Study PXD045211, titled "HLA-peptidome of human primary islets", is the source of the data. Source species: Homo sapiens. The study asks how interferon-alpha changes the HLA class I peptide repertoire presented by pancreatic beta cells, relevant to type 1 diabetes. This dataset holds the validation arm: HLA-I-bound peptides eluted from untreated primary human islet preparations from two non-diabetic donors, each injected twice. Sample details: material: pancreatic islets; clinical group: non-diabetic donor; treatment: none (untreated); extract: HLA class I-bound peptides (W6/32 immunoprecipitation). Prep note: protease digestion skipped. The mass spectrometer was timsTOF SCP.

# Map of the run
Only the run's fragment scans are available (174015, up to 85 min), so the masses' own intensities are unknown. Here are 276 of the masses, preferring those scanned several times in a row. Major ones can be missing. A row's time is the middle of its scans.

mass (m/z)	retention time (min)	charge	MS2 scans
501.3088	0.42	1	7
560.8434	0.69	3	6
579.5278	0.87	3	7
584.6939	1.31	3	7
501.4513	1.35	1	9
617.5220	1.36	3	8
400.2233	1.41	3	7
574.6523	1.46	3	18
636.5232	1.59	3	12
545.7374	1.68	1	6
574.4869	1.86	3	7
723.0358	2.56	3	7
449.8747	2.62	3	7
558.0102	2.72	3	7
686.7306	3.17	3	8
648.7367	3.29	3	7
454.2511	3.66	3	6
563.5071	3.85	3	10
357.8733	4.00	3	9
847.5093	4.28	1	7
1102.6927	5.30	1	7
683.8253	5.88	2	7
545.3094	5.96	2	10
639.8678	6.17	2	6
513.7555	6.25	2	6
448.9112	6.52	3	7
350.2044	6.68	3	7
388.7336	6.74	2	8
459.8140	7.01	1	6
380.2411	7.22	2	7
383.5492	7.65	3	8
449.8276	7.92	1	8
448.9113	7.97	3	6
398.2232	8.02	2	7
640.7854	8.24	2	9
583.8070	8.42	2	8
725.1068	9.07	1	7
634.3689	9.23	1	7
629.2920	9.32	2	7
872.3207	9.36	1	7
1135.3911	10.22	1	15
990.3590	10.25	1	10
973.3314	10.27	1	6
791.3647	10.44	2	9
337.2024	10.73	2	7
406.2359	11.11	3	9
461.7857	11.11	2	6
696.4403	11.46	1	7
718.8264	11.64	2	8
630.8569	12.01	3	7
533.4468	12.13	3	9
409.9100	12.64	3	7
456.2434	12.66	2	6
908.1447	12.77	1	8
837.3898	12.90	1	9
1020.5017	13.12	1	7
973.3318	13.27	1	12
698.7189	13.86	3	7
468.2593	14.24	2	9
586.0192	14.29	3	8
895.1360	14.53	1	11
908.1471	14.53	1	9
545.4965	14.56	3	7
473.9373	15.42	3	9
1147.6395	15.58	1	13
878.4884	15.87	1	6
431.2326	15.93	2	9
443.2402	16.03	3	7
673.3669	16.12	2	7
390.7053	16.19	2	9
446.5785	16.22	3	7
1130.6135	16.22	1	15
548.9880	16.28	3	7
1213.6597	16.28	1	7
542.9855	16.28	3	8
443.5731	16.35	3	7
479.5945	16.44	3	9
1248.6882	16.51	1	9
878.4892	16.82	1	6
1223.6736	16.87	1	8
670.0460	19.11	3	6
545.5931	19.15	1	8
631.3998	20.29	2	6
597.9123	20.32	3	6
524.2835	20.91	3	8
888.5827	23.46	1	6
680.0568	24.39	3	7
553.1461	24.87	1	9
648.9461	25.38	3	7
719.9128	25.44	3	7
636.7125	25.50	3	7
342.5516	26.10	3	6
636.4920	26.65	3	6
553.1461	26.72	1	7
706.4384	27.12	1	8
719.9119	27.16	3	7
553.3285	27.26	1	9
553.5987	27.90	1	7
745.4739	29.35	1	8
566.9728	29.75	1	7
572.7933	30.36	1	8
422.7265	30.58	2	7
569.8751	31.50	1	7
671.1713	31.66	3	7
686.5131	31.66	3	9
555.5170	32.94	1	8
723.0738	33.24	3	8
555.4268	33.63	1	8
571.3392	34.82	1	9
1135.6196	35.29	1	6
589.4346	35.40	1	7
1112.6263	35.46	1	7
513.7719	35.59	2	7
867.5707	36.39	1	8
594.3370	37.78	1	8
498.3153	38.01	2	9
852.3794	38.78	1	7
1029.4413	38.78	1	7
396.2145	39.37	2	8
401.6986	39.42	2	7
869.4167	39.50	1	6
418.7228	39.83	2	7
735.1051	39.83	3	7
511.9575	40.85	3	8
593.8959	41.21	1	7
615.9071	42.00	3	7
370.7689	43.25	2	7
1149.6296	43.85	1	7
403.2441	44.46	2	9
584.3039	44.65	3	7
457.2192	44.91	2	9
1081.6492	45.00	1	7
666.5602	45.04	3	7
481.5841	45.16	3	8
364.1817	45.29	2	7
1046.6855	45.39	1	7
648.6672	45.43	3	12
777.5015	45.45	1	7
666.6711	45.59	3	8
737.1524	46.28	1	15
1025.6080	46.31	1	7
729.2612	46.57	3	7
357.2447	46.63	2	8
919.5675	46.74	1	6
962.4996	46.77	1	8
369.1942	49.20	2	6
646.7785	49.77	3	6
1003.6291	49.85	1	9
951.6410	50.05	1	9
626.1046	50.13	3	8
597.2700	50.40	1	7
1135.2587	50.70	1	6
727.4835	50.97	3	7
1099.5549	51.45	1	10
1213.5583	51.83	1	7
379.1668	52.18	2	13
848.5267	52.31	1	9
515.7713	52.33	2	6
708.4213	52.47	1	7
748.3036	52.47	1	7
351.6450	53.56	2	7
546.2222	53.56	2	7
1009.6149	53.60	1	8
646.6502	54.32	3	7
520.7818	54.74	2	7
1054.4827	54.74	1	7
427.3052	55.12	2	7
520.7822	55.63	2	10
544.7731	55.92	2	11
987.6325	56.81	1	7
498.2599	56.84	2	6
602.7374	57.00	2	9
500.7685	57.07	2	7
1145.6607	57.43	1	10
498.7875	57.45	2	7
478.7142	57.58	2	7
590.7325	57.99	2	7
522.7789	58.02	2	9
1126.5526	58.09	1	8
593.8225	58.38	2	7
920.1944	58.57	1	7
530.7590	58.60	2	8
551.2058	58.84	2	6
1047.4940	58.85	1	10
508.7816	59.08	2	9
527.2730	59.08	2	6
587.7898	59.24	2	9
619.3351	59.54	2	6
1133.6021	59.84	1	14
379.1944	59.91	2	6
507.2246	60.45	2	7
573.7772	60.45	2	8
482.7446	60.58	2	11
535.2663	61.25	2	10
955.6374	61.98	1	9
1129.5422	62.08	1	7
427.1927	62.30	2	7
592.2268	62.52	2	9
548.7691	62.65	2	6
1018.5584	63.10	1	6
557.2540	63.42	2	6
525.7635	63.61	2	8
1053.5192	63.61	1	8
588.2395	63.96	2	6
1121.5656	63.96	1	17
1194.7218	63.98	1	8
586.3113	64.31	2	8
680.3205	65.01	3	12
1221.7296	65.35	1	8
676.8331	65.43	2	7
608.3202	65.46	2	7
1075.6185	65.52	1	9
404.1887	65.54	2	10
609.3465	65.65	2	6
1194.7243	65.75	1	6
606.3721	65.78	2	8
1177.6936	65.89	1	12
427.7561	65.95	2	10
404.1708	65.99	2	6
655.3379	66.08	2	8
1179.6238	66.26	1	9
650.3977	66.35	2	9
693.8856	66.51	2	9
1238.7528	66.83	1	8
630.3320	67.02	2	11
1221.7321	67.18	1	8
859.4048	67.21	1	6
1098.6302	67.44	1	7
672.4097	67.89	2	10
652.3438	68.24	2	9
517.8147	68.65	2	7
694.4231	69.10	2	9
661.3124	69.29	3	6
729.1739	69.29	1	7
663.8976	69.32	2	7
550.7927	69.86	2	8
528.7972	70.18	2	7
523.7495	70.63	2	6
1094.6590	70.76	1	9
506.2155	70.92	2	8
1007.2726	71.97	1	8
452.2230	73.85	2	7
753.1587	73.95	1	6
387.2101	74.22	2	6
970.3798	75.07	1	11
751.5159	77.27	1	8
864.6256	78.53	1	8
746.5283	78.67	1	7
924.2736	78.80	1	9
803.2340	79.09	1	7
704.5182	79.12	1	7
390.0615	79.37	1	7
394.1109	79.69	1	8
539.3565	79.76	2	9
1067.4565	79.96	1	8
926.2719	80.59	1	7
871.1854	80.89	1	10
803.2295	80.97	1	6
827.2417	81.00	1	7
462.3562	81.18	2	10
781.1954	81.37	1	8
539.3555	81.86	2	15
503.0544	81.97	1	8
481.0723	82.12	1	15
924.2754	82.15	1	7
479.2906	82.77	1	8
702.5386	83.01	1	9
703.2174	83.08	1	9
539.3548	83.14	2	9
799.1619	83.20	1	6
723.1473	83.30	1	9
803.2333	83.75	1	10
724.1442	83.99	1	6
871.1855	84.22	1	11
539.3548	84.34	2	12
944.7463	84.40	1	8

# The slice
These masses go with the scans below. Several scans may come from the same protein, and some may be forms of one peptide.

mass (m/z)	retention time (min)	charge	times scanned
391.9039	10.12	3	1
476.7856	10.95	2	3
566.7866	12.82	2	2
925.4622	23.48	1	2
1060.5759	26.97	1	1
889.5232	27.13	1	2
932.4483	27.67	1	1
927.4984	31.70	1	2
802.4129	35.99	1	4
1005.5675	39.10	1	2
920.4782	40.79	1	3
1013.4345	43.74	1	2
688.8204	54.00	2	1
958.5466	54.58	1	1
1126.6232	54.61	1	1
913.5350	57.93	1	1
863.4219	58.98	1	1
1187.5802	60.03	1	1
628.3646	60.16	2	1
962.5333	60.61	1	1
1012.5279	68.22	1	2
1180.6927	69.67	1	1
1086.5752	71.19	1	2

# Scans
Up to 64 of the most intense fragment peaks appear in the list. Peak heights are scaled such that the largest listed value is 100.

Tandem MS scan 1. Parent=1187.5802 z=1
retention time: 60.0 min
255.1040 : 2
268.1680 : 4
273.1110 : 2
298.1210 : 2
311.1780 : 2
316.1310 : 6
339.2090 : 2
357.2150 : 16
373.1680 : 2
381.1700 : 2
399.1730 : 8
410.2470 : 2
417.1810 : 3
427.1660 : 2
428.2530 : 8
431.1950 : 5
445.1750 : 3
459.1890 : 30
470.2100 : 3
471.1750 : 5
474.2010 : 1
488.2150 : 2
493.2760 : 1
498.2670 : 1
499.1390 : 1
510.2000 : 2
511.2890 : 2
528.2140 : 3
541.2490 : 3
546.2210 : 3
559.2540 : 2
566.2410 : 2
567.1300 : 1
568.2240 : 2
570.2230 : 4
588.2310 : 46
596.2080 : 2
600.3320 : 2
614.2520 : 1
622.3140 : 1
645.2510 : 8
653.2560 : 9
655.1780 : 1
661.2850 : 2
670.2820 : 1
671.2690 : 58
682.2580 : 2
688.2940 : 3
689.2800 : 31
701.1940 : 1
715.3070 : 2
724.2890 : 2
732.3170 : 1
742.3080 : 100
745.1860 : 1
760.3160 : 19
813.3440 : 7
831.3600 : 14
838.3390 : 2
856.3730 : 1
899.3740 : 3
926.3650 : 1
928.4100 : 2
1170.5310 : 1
Peak labels: 268.1680 internal PAV, 273.1110 b2, 298.1210 internal EW-H2O, 311.1780 internal AAPA, 316.1310 internal EW, 339.2090 y4-H2O, 357.2150 y4, 373.1680 internal ETAA, 399.1730 internal WET-H2O, 417.1810 internal WET, 427.1660 internal EWE-H2O, 428.2530 y5, 431.1950 a3, 445.1750 internal EWE, 459.1890 b3, 488.2150 internal WETA, 546.2210 internal EWET, 588.2310 b4, 600.3320 y7, 661.2850 a5, 671.2690 b5-H2O, 689.2800 b5, 732.3170 a6, 742.3080 b6-H2O, 760.3160 b6, 813.3440 b7-H2O, 831.3600 b7, 928.4100 b8, 1170.5310 p-NH3
Rank 1: [Acetyl]-TEWETAAPAVA
Certainty: almost certain
Runners-up: n/a
Source protein: Small ribosomal subunit protein uS7 (RPS5, P46782)

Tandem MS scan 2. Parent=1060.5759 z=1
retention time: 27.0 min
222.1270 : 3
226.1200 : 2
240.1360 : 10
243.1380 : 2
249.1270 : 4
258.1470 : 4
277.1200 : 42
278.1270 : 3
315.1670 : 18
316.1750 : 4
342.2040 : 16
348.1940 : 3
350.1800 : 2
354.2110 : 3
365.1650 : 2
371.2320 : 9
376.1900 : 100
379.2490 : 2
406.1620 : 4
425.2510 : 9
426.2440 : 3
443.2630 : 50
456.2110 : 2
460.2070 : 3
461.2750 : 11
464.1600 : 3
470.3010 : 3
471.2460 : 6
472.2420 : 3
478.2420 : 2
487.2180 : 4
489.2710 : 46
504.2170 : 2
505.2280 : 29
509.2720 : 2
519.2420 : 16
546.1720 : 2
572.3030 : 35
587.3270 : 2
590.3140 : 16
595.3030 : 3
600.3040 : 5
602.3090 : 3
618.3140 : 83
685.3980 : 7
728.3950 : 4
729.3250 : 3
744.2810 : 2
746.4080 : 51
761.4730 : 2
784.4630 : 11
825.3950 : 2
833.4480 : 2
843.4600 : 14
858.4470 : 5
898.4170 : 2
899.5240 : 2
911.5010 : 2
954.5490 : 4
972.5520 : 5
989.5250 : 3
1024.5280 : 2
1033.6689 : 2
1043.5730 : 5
Peak labels: 226.1200 internal PQ, 240.1360 internal EK-H2O, 243.1380 internal IE, 249.1270 a2, 258.1470 internal EK, 277.1200 b2, 278.1270 b2 isotope, 315.1670 y3, 316.1750 y3 isotope, 342.2040 internal EVI, 348.1940 a3, 354.2110 internal KPQ, 371.2320 internal IEK, 376.1900 b3, 425.2510 y4-H2O, 426.2440 y4-NH3, 443.2630 y4, 461.2750 a4, 470.3010 internal VIEK, 471.2460 internal EVIE, 472.2420 internal EVIE isotope, 489.2710 b4, 572.3030 y5, 590.3140 a5, 600.3040 b5-H2O, 618.3140 b5, 685.3980 y6, 728.3950 b6-H2O, 746.4080 b6, 784.4630 y7, 843.4600 b7
Rank 1: FEVIEKPQA
Certainty: almost certain
Runners-up: n/a
Source protein: ATP synthase peripheral stalk subunit F6, mitochondrial (ATP5PF, P18859)

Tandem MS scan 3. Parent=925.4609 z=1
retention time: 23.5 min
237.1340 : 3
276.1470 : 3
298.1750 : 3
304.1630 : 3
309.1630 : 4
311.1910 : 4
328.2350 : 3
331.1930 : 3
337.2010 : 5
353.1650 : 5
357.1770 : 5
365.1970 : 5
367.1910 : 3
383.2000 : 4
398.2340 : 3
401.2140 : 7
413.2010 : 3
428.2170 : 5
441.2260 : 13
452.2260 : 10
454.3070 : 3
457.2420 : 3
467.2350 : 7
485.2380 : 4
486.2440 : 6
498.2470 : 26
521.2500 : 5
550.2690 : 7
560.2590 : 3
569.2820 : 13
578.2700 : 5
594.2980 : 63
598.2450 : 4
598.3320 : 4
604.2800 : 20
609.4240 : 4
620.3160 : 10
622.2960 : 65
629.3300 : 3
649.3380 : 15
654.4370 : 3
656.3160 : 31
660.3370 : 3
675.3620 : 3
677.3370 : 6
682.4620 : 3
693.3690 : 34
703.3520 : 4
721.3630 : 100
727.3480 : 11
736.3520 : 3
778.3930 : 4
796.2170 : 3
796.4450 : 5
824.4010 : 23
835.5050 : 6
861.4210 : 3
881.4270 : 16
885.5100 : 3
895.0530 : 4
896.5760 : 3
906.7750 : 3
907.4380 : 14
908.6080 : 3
Peak labels: 237.1340 internal HV, 304.1630 y2, 357.1770 b4, 365.1970 internal AGHV, 428.2170 b5, 441.2260 y3, 457.2420 a6, 485.2380 b6, 498.2470 y4, 521.2500 internal PASAGH, 569.2820 y5, 594.2980 a7, 604.2800 b7-H2O, 622.2960 b7, 656.3160 y6, 693.3690 a8, 703.3520 b8-H2O, 721.3630 b8, 727.3480 y7, 824.4010 y8, 907.4380 p-H2O
Rank 1: TPASAGHVW
Certainty: almost certain
Runners-up: n/a
Source protein: Transcription factor SOX-9 (SOX9, P48436)

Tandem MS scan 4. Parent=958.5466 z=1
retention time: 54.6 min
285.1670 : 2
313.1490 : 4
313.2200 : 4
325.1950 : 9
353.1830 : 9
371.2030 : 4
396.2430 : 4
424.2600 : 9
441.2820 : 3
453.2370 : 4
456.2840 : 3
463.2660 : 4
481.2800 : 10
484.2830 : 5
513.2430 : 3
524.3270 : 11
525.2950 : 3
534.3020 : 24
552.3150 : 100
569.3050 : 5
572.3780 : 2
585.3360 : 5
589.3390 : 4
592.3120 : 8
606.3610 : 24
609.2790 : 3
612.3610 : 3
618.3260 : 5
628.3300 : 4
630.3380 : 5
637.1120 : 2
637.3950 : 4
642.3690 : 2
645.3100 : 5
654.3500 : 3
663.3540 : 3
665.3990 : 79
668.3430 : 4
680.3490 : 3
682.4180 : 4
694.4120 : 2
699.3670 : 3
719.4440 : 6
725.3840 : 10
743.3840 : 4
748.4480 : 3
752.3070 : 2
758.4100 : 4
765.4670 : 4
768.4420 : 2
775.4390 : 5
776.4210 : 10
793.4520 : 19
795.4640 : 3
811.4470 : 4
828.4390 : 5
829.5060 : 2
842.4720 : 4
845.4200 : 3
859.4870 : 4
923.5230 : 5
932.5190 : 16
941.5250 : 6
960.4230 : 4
Peak labels: 313.2200 internal IKA, 353.1830 b3, 441.2820 internal QIKA, 463.2660 b4-H2O, 481.2800 b4, 524.3270 a5, 534.3020 b5-H2O, 552.3150 b5, 589.3390 y5-NH3, 606.3610 y5, 637.3950 a6, 665.3990 b6, 719.4440 y6, 765.4670 a7, 775.4390 b7-H2O, 793.4520 b7
Rank 1: [Gln->pyro-Glu]-QQIKALQF
Certainty: highly likely
Runners-up: n/a
Source protein: E3 ubiquitin-protein ligase UBR2 (UBR2, Q8IWV8)

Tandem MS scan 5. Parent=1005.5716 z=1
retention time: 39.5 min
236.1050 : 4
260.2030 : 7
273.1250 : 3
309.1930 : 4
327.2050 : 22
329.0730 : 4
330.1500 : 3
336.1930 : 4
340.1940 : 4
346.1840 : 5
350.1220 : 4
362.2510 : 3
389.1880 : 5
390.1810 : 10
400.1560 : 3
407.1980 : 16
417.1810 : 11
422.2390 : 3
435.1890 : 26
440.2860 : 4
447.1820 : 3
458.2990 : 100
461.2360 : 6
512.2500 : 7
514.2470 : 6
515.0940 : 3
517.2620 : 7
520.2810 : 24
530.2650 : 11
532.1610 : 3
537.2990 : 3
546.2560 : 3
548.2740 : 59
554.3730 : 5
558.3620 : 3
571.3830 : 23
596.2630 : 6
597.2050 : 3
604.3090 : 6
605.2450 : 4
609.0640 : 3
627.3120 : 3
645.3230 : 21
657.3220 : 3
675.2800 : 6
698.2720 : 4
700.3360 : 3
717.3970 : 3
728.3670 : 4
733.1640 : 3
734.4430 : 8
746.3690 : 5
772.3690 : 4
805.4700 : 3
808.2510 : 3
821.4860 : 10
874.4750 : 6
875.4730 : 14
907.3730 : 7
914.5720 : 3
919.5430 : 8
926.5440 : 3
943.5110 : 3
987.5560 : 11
Peak labels: 260.2030 y2, 309.1930 internal PTK-H2O, 327.2050 internal PTK, 407.1980 a4, 417.1810 b4-H2O, 435.1890 b4, 440.2860 y4-H2O, 458.2990 y4, 461.2360 internal PSYL, 520.2810 a5, 530.2650 b5-H2O, 548.2740 b5, 554.3730 y5-NH3, 571.3830 y5, 627.3120 b6-H2O, 645.3230 b6, 717.3970 y6-NH3, 728.3670 b7-H2O, 734.4430 y6, 746.3690 b7, 821.4860 y7, 874.4750 b8, 987.5560 p-H2O
Rank 1: SPSYLPTKL
Certainty: almost certain
Runners-up: n/a
Source protein: HEAT repeat-containing protein 5A (HEATR5A, Q86XA9)

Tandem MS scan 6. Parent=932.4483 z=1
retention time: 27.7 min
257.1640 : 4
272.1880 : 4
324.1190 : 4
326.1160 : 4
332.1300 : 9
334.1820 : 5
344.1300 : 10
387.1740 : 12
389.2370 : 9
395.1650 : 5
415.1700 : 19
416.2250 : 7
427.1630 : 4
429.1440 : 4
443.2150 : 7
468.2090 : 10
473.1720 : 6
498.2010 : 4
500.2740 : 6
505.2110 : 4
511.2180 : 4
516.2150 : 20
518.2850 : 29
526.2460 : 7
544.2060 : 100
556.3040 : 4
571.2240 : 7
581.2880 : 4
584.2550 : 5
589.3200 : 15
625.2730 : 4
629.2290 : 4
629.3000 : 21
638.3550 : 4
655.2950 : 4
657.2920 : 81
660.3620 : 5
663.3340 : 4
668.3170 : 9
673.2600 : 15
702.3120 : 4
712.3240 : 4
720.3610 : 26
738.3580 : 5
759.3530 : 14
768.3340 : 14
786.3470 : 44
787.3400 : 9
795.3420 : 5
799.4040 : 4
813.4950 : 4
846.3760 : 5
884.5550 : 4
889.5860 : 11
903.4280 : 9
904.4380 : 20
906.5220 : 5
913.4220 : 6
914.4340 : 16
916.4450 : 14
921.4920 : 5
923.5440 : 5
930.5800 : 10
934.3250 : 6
Peak labels: 332.1300 internal MAE, 344.1300 b3, 387.1740 a4, 389.2370 y3, 415.1700 b4, 443.2150 internal AEIE, 500.2740 y4-H2O, 516.2150 a5, 518.2850 y4, 544.2060 b5, 589.3200 y5, 629.3000 a6, 657.2920 b6, 720.3610 y6, 768.3340 b7-H2O, 786.3470 b7, 787.3400 b7 isotope, 914.4340 p-H2O
Rank 1: PDMAEIEK
Certainty: almost certain
Runners-up: n/a
Source protein: Thymosin beta-4 (TMSB4X, P62328)

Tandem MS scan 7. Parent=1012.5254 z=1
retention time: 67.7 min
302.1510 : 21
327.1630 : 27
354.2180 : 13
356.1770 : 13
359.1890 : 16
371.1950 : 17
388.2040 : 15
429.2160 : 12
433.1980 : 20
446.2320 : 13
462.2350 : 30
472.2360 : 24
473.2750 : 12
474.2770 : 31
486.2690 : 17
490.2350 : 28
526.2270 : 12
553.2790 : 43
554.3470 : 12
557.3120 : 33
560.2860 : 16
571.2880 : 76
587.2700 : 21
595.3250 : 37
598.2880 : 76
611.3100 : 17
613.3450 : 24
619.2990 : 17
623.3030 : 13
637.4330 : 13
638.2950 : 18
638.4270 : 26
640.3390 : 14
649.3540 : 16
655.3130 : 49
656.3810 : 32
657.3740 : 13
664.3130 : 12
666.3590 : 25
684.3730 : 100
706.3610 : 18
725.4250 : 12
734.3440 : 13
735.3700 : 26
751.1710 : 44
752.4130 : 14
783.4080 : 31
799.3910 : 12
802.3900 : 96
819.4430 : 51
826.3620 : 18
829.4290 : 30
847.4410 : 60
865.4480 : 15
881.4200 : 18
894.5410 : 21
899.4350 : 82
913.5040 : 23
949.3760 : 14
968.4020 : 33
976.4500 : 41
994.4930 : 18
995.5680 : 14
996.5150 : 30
Peak labels: 302.1510 internal PFG, 327.1630 internal GPTA, 571.2880 internal PFGPTA, 595.3250 b6-H2O, 598.2880 y5, 613.3450 b6, 655.3130 y6, 656.3810 a7, 657.3740 a7 isotope, 666.3590 b7-H2O, 684.3730 b7, 802.3900 y7, 819.4430 a8, 829.4290 b8-H2O, 847.4410 b8, 881.4200 y8-H2O, 899.4350 y8, 994.4930 p-H2O
Rank 1: LPFGPTAYF
Certainty: almost certain
Runners-up: n/a
Source protein: U3 small nucleolar ribonucleoprotein protein IMP4 (IMP4, Q96G21)

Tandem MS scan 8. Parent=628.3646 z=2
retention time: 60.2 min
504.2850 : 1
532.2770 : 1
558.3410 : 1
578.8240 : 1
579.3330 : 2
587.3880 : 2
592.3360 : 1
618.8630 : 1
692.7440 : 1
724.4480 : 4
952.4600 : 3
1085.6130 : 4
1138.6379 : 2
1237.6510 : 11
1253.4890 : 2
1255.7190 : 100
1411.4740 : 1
Peak labels: 504.2850 a5, 532.2770 b5, 587.3880 y5, 724.4480 y6, 1085.6130 y9, 1138.6379 b10, 1255.7190 p
Rank 1: GLFDVHSILRV
Certainty: highly likely
Runners-up: n/a
Source protein: CD276 antigen (CD276, Q5ZPR3)

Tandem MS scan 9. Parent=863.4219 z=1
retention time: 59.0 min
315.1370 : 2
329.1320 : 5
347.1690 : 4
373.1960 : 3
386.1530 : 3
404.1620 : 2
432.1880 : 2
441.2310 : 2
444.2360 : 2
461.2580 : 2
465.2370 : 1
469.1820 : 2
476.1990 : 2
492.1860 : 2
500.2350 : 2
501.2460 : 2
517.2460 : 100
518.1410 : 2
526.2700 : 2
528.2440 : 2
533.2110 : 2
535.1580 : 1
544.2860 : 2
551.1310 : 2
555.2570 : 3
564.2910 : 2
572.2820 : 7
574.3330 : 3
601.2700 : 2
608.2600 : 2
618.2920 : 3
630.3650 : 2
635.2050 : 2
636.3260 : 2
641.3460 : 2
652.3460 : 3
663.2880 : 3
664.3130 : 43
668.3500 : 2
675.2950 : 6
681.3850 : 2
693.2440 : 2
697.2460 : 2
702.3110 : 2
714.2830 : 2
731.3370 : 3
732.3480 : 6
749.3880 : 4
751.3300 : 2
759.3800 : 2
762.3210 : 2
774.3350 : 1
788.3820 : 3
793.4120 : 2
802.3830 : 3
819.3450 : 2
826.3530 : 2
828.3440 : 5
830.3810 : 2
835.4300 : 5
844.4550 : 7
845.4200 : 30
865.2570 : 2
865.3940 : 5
Peak labels: 329.1320 internal PGAC, 347.1690 b3, 386.1530 internal PGACG, 501.2460 b5, 517.2460 y6, 544.2860 a6, 555.2570 b6-NH3, 572.2820 b6, 664.3130 y7, 675.2950 b7
Rank 1: AQFPGACGL
Certainty: highly likely
Runners-up: n/a
Source protein: TAR DNA-binding protein 43 (TARDBP, Q13148)

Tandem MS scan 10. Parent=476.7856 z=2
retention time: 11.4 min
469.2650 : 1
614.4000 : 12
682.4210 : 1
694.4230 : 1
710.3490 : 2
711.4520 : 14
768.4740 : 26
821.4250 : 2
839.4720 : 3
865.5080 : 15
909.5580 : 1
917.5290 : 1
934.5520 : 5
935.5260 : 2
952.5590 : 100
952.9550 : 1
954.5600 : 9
Peak labels: 614.4000 y5, 694.4230 y6-NH3, 711.4520 y6, 768.4740 y7, 865.5080 y8, 952.5590 p
Rank 1: SPGPPTRKL
Certainty: almost certain
Runners-up: n/a
Source protein: HEAT repeat-containing protein 5A (HEATR5A, Q86XA9) (or a close relative)

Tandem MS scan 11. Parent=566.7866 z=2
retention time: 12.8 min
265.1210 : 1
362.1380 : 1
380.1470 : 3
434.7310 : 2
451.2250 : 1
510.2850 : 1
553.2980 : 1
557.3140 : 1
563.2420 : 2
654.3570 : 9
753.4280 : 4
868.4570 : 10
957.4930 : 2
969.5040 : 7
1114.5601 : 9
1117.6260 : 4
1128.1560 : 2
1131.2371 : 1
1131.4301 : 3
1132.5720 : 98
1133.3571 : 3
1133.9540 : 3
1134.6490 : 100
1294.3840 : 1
Peak labels: 265.1210 b2, 362.1380 b3-H2O, 380.1470 b3, 434.7310 y7++, 654.3570 y5, 753.4280 y6, 868.4570 y7, 969.5040 y8, 1132.5720 p
Rank 1: YTDVSTRYK
Certainty: highly likely
Runners-up: n/a
Source protein: Thioredoxin-related transmembrane protein 2 (TMX2, Q9Y320)

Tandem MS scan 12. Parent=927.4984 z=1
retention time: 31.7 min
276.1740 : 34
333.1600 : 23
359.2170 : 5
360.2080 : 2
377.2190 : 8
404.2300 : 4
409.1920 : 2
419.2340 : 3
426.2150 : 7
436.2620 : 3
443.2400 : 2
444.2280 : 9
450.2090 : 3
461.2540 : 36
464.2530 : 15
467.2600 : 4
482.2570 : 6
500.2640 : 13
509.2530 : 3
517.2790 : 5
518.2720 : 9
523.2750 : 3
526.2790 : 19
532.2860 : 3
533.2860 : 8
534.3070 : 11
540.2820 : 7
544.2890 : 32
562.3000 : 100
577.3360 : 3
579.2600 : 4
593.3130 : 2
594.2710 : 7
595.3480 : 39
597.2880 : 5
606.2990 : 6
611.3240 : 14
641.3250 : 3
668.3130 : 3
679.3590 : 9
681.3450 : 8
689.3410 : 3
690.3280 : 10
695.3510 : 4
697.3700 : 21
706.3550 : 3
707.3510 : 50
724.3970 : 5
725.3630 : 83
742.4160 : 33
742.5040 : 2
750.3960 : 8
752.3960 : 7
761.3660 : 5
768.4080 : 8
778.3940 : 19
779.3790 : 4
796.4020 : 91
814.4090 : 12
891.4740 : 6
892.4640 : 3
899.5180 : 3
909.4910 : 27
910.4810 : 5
Peak labels: 276.1740 internal FK, 333.1600 b3, 377.2190 internal FKT, 404.2300 internal QFK, 443.2400 b4-H2O, 444.2280 b4-NH3, 461.2540 b4, 464.2530 internal KTYA, 534.3070 a5, 540.2820 internal FKTY, 544.2890 b5-H2O, 562.3000 b5, 577.3360 y5-H2O, 595.3480 y5, 697.3700 a6, 707.3510 b6-H2O, 724.3970 y6-H2O, 725.3630 b6, 742.4160 y6, 768.4080 a7, 778.3940 b7-H2O, 779.3790 b7-NH3, 796.4020 b7, 909.4910 p-H2O, 910.4810 p-NH3
Rank 1: GQFKTYAI
Certainty: almost certain
Runners-up: n/a
Source protein: Small ribosomal subunit protein eS21 (RPS21, P63220)

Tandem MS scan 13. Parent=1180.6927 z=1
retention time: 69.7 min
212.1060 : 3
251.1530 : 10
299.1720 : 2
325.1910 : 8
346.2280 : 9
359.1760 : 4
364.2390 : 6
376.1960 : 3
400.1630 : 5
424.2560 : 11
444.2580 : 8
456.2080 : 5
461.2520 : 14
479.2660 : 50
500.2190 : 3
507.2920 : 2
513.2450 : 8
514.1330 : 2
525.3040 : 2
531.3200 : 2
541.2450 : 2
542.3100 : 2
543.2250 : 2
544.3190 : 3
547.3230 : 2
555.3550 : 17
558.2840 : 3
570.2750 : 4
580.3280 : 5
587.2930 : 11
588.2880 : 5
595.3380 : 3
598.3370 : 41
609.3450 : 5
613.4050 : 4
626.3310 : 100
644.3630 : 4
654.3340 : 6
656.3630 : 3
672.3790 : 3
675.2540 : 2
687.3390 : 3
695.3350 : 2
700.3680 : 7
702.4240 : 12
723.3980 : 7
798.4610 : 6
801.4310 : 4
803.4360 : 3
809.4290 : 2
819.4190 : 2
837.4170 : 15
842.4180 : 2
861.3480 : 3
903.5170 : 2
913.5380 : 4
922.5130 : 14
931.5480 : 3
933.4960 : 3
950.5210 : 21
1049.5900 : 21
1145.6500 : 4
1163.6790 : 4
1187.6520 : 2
Peak labels: 212.1060 internal PN, 251.1530 b2, 325.1910 internal PNI, 359.1760 internal FPN, 364.2390 b3, 376.1960 internal LDF, 424.2560 internal PNIV, 479.2660 b4, 555.3550 y5, 598.3370 a5, 626.3310 b5, 702.4240 y6, 723.3980 b6, 819.4190 b7-H2O, 922.5130 a8, 933.4960 b8-NH3, 950.5210 b8, 1049.5900 b9
Rank 1: HLLDFPNIVI
Certainty: almost certain
Runners-up: n/a
Source protein: Pre-mRNA-processing-splicing factor 8 (PRPF8, Q6P2Q9)

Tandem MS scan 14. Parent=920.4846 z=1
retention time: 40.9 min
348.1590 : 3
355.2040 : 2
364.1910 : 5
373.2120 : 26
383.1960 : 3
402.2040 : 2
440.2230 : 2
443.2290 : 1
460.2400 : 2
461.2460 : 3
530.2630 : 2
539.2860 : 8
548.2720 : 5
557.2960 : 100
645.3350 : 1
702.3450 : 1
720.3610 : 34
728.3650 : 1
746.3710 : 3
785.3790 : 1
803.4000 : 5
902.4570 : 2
Peak labels: 348.1590 internal YPS, 355.2040 y4-H2O, 364.1910 b3, 373.2120 y4, 383.1960 internal PSPT, 440.2230 internal PSPTG, 443.2290 b4-H2O, 460.2400 y5, 461.2460 b4, 530.2630 b5-H2O, 539.2860 y6-H2O, 548.2720 b5, 557.2960 y6, 645.3350 b6, 702.3450 y7-H2O, 720.3610 y7, 728.3650 b7-H2O, 746.3710 b7, 785.3790 b8-H2O, 803.4000 b8, 902.4570 p-H2O
Rank 1: SIYPSPTGV
Certainty: almost certain
Runners-up: n/a
Source protein: Pre-mRNA-processing-splicing factor 8 (PRPF8, Q6P2Q9)

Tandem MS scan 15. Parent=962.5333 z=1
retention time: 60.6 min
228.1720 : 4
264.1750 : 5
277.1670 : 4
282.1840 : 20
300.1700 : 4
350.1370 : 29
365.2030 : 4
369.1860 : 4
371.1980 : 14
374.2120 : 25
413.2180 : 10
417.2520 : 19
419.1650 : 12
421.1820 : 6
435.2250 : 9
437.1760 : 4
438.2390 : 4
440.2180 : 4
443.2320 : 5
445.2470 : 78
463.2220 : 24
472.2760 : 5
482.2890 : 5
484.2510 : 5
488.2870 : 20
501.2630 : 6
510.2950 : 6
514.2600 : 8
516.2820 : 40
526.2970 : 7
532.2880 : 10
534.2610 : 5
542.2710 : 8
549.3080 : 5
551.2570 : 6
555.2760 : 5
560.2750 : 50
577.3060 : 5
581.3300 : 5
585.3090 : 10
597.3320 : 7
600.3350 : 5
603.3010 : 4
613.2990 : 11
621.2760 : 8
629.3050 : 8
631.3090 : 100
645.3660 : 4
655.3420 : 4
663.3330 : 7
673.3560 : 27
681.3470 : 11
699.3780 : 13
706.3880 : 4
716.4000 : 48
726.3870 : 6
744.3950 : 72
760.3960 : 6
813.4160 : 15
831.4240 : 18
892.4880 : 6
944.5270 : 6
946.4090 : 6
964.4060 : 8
Peak labels: 282.1840 b3, 350.1370 internal YAD, 374.2120 internal PIY, 417.2520 a4, 445.2470 b4, 463.2220 internal IYAD, 488.2870 a5, 516.2820 b5, 560.2750 internal PIYAD, 613.2990 b6-H2O, 631.3090 b6, 663.3330 y6-H2O, 673.3560 internal PIYADL, 681.3470 y6, 716.4000 a7, 726.3870 b7-H2O, 744.3950 b7, 813.4160 b8-H2O, 831.4240 b8
Rank 1: APIYADLSL
Certainty: highly likely
Runners-up: n/a
Source protein: Thioredoxin-related transmembrane protein 2 (TMX2, Q9Y320)

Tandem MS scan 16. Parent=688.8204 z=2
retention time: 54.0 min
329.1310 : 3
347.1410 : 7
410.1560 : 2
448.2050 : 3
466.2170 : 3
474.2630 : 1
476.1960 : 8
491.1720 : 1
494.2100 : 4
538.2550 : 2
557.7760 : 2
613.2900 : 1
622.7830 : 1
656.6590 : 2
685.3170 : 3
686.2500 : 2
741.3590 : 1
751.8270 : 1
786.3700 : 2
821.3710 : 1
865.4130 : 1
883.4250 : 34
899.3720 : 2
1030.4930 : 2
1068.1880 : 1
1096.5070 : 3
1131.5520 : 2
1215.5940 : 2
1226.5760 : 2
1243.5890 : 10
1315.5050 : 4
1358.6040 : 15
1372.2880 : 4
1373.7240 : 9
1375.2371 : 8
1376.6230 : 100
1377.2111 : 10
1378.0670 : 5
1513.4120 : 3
Peak labels: 329.1310 b3-H2O, 347.1410 b3, 410.1560 y3, 466.2170 a4, 476.1960 b4-H2O, 494.2100 b4, 538.2550 y4, 557.7760 b9++, 613.2900 b10-H2O++, 685.3170 y5, 786.3700 y6, 821.3710 b7-H2O, 865.4130 y7-H2O, 883.4250 y7, 1030.4930 y8, 1131.5520 y9, 1215.5940 a10, 1243.5890 b10, 1376.6230 p
Rank 1: MNTFPTFKFED
Certainty: almost certain
Runners-up: n/a
Source protein: ATP synthase peripheral stalk subunit F6, mitochondrial (ATP5PF, P18859)

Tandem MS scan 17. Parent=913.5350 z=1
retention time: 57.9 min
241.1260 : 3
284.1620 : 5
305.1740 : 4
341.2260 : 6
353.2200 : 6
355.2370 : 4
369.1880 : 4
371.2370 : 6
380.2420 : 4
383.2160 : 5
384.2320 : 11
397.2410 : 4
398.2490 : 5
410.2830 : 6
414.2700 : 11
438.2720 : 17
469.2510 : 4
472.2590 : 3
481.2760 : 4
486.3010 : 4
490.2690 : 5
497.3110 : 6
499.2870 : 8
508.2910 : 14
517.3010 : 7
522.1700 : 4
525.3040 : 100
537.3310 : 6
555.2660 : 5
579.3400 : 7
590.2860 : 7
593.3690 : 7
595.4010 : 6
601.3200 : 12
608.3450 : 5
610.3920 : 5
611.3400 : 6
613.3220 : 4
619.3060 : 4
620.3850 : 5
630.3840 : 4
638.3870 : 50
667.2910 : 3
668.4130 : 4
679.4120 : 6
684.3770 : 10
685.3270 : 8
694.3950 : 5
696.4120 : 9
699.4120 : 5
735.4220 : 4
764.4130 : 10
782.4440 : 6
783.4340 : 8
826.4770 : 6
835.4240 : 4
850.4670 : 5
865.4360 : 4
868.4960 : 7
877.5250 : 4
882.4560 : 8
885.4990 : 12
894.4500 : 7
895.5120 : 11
Peak labels: 284.1620 b3, 355.2370 internal LQI, 371.2370 y4-H2O, 397.2410 b4, 438.2720 internal PVLQ, 497.3110 a5, 499.2870 y5-H2O, 517.3010 y5, 525.3040 b5, 610.3920 a6, 620.3850 b6-H2O, 630.3840 y6, 638.3870 b6, 782.4440 b8, 895.5120 p-H2O
Rank 1: SPVLQIGSL
Certainty: almost certain
Runners-up: n/a
Source protein: Angiogenic factor with G patch and FHA domains 1 (AGGF1, Q8N302)

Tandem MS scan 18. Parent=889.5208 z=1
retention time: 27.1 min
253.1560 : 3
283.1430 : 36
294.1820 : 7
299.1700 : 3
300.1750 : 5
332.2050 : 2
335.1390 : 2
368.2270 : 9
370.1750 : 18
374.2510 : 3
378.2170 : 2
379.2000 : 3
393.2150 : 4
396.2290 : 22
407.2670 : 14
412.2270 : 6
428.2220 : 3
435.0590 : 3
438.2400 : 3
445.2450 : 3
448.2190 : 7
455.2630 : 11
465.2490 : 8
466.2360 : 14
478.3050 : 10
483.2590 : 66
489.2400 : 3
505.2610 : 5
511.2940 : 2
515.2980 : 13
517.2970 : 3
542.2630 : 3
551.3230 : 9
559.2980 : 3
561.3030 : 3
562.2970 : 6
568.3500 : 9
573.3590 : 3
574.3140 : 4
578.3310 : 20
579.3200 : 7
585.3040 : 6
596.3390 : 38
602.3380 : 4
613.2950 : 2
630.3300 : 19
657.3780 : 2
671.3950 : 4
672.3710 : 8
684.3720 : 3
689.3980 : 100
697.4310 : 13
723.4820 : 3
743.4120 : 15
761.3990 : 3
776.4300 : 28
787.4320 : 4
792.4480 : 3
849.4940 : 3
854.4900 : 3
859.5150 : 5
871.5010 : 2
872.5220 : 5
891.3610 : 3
Peak labels: 283.1430 internal PNA, 294.1820 y2, 299.1700 internal NAI, 370.1750 internal SPNA, 396.2290 internal PNAI, 407.2670 y3, 455.2630 a5, 465.2490 b5-H2O, 466.2360 b5-NH3, 478.3050 y4, 483.2590 b5, 568.3500 a6, 578.3310 b6-H2O, 579.3200 b6-NH3, 596.3390 b6, 672.3710 y6-NH3, 689.3980 y6, 743.4120 b7, 776.4300 y7, 871.5010 p-H2O
Rank 1: ISPNAIFK
Certainty: almost certain
Runners-up: n/a
Source protein: Transcription factor SOX-9 (SOX9, P48436)

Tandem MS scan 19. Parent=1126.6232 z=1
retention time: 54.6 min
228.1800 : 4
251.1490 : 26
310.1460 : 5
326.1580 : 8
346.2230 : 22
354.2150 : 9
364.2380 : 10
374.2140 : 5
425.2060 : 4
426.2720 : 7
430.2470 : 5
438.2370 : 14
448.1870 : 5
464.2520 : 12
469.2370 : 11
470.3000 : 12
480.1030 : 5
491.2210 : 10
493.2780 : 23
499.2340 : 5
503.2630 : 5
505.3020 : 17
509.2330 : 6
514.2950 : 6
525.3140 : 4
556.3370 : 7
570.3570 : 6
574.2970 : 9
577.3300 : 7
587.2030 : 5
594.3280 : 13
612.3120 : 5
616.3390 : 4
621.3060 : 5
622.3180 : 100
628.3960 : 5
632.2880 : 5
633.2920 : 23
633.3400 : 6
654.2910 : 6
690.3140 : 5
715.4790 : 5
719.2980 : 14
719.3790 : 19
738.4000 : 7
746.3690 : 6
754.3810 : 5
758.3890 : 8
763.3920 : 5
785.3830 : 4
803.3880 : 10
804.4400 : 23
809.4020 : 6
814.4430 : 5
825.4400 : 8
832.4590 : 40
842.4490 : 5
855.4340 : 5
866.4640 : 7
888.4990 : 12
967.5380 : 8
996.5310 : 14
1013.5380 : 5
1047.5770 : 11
Peak labels: 251.1490 b2, 364.2380 b3, 374.2140 internal PIY, 469.2370 internal LEEP, 493.2780 b4, 505.3020 y4, 594.3280 a5, 616.3390 y5-H2O, 622.3180 b5, 719.3790 b6, 763.3920 y6, 814.4430 b7-H2O, 832.4590 b7
Rank 1: HLLEEPIYL
Certainty: almost certain
Runners-up: n/a
Source protein: tRNA-specific adenosine deaminase 1 (ADAT1, Q9BUB4)

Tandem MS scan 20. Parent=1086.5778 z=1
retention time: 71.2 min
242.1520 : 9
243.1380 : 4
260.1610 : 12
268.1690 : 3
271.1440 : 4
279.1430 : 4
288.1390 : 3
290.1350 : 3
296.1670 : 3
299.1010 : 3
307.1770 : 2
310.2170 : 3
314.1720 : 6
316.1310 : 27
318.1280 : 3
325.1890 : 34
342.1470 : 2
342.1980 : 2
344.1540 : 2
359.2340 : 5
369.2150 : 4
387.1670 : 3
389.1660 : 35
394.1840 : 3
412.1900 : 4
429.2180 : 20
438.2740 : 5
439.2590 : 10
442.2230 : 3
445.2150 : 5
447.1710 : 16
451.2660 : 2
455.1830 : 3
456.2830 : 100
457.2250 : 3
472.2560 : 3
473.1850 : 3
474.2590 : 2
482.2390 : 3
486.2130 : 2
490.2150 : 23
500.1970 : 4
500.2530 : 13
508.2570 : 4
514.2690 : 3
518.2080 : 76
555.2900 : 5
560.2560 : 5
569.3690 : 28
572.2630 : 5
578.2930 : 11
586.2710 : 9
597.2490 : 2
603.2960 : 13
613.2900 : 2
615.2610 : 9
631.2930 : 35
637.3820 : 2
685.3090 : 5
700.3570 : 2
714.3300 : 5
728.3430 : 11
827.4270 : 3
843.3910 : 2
Peak labels: 242.1520 y2-H2O, 243.1380 internal EL, 260.1610 y2, 288.1390 internal WE-CO, 290.1350 internal MW-CO, 310.2170 internal LPV, 316.1310 internal WE, 318.1280 internal MW, 325.1890 internal PVQ, 359.2340 y3, 389.1660 b3, 429.2180 internal WEL, 438.2740 y4-H2O, 439.2590 y4-NH3, 447.1710 internal MWE, 456.2830 y4, 490.2150 a4, 500.1970 b4-H2O, 518.2080 b4, 560.2560 internal MWEL, 569.3690 y5, 603.2960 a5, 631.2930 b5, 700.3570 a6, 728.3430 b6
Rank 1: AMWELPVQI
Certainty: almost certain
Runners-up: n/a
Source protein: Galactoside alpha-(1,2)-fucosyltransferase 2 (FUT2, Q10981)

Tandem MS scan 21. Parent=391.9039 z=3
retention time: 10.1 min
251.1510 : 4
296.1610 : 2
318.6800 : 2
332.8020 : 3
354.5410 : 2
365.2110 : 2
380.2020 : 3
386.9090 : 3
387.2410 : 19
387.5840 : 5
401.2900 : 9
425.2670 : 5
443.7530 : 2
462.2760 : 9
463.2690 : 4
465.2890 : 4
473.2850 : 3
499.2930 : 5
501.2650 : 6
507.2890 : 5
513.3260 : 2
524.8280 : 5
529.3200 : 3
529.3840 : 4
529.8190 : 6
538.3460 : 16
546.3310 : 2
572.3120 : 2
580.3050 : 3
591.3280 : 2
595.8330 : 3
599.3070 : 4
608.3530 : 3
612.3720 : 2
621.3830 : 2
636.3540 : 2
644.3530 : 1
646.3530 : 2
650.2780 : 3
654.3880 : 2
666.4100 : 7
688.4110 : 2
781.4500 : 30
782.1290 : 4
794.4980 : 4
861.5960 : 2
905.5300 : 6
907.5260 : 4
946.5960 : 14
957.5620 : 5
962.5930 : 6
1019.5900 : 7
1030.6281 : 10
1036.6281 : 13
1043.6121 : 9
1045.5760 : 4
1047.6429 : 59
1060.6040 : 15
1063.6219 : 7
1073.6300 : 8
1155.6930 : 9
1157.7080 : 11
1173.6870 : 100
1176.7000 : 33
Peak labels: 251.1510 b2, 318.6800 b5++, 380.2020 b3, 401.2900 y3, 443.7530 b7++, 462.2760 y7++, 538.3460 y4, 608.3530 a5, 636.3540 b5, 666.4100 y5, 794.4980 y6, 905.5300 y7-H2O, 1019.5900 y8-NH3, 1036.6281 y8, 1173.6870 p
Rank 1: HLEKQHLRI
Certainty: almost certain
Runners-up: n/a
Source protein: Angiopoietin-related protein 4 (ANGPTL4, Q9BY76)

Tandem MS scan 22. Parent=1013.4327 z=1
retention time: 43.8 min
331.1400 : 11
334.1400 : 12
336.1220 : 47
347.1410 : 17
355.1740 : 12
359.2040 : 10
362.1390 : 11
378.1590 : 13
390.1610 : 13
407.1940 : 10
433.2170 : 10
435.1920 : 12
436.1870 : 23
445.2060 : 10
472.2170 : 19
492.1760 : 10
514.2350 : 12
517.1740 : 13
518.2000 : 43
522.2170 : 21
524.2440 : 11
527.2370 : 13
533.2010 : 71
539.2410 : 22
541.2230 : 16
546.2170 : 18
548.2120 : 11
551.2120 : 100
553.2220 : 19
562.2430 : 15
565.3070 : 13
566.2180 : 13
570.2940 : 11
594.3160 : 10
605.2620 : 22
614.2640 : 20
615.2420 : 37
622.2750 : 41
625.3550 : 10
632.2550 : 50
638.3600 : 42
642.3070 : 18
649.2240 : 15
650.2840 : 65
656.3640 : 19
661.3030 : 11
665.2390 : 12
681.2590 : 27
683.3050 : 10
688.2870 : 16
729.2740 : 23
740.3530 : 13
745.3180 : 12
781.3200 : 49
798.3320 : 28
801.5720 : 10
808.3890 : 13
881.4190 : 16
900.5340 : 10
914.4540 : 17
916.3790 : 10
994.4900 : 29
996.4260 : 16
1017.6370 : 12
Peak labels: 336.1220 internal YGD, 435.1920 internal YGDV, 436.1870 b4, 445.2060 y4-H2O, 533.2010 b5-H2O, 551.2120 b5, 632.2550 b6-H2O, 650.2840 b6, 781.3200 b7, 798.3320 y7, 996.4260 p-NH3
Rank 1: SQYGDVMDV
Certainty: almost certain
Runners-up: n/a
Source protein: TAR DNA-binding protein 43 (TARDBP, Q13148)

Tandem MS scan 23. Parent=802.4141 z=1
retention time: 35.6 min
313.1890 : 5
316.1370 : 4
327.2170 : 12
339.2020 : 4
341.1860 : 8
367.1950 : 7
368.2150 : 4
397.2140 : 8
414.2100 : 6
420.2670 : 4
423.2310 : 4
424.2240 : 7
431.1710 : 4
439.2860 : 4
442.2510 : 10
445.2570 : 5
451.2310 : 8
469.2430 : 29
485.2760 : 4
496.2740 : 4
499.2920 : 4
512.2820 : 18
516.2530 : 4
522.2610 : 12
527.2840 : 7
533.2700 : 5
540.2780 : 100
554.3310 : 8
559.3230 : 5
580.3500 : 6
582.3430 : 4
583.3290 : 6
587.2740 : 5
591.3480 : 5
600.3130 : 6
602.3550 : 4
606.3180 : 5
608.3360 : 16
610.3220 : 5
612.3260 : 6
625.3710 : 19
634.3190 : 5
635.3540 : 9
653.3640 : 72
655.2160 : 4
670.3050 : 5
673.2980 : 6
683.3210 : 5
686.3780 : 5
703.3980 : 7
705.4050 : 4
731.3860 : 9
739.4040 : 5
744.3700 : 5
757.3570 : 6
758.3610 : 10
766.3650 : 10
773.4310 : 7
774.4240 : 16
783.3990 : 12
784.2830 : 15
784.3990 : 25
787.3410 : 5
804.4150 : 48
Peak labels: 313.1890 a4, 341.1860 b4, 451.2310 b6-H2O, 469.2430 b6, 512.2820 a7, 522.2610 b7-H2O, 533.2700 y6, 540.2780 b7, 625.3710 a8, 634.3190 y7, 635.3540 b8-H2O, 653.3640 b8, 731.3860 y8, 784.3990 p-H2O
Rank 1: APTAGAALM
Certainty: almost certain
Runners-up: n/a
Source protein: Angiopoietin-related protein 4 (ANGPTL4, Q9BY76)

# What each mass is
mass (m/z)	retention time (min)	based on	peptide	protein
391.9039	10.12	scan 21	HLEKQHLRI	ANGPTL4
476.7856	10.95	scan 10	SPGPPTRKL	HEATR5A (or a close relative)
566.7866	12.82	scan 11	YTDVSTRYK	TMX2
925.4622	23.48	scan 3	TPASAGHVW	SOX9
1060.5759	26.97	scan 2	FEVIEKPQA	ATP5PF
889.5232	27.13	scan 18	ISPNAIFK	SOX9
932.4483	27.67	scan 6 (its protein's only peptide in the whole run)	PDMAEIEK	TMSB4X (rests on one peptide)
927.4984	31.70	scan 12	GQFKTYAI	RPS21
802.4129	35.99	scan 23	APTAGAALM	ANGPTL4
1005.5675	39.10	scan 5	SPSYLPTKL	HEATR5A
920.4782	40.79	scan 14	SIYPSPTGV	PRPF8
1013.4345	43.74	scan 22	SQYGDVMDV	TARDBP
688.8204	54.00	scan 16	MNTFPTFKFED	ATP5PF
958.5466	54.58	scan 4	[Gln->pyro-Glu]-QQIKALQF	UBR2
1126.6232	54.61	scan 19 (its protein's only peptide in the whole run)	HLLEEPIYL	ADAT1 (rests on one peptide)
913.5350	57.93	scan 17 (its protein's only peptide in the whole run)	SPVLQIGSL	AGGF1 (rests on one peptide)
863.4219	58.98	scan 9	AQFPGACGL	TARDBP
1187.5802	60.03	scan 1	[Acetyl]-TEWETAAPAVA	RPS5
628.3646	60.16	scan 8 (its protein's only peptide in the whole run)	GLFDVHSILRV	CD276 (rests on one peptide)
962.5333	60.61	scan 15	APIYADLSL	TMX2
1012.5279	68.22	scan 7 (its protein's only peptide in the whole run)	LPFGPTAYF	IMP4 (rests on one peptide)
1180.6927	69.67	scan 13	HLLDFPNIVI	PRPF8
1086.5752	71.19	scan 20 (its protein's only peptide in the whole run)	AMWELPVQI	FUT2 (rests on one peptide)

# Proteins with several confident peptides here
- Scans 2 and 16: 2 peptides of ATP synthase peripheral stalk subunit F6, mitochondrial (ATP5PF, P18859). These scans cover residues 87-97 and 100-108 of its 108 residues.
- Scans 3 and 18: 2 peptides of Transcription factor SOX-9 (SOX9, P48436). These scans cover residues 198-205 and 327-335 of its 509 residues.
- Scans 5 and 10: 2 peptides of HEAT repeat-containing protein 5A (HEATR5A, Q86XA9). These scans cover residues 63-71 and 105-113 of its 2040 residues. 1 of the peptides could also come from a close relative.
- Scans 9 and 22: 2 peptides of TAR DNA-binding protein 43 (TARDBP, Q13148). These scans cover residues 33-41 and 212-220 of its 414 residues.
- Scans 11 and 15: 2 peptides of Thioredoxin-related transmembrane protein 2 (TMX2, Q9Y320). These scans cover residues 174-182 and 199-207 of its 296 residues.
- Scans 13 and 14: 2 peptides of Pre-mRNA-processing-splicing factor 8 (PRPF8, Q6P2Q9). These scans cover residues 1693-1701 and 1875-1884 of its 2335 residues.
- Scans 21 and 23: 2 peptides of Angiopoietin-related protein 4 (ANGPTL4, Q9BY76). These scans cover residues 4-12 and 129-137 of its 406 residues.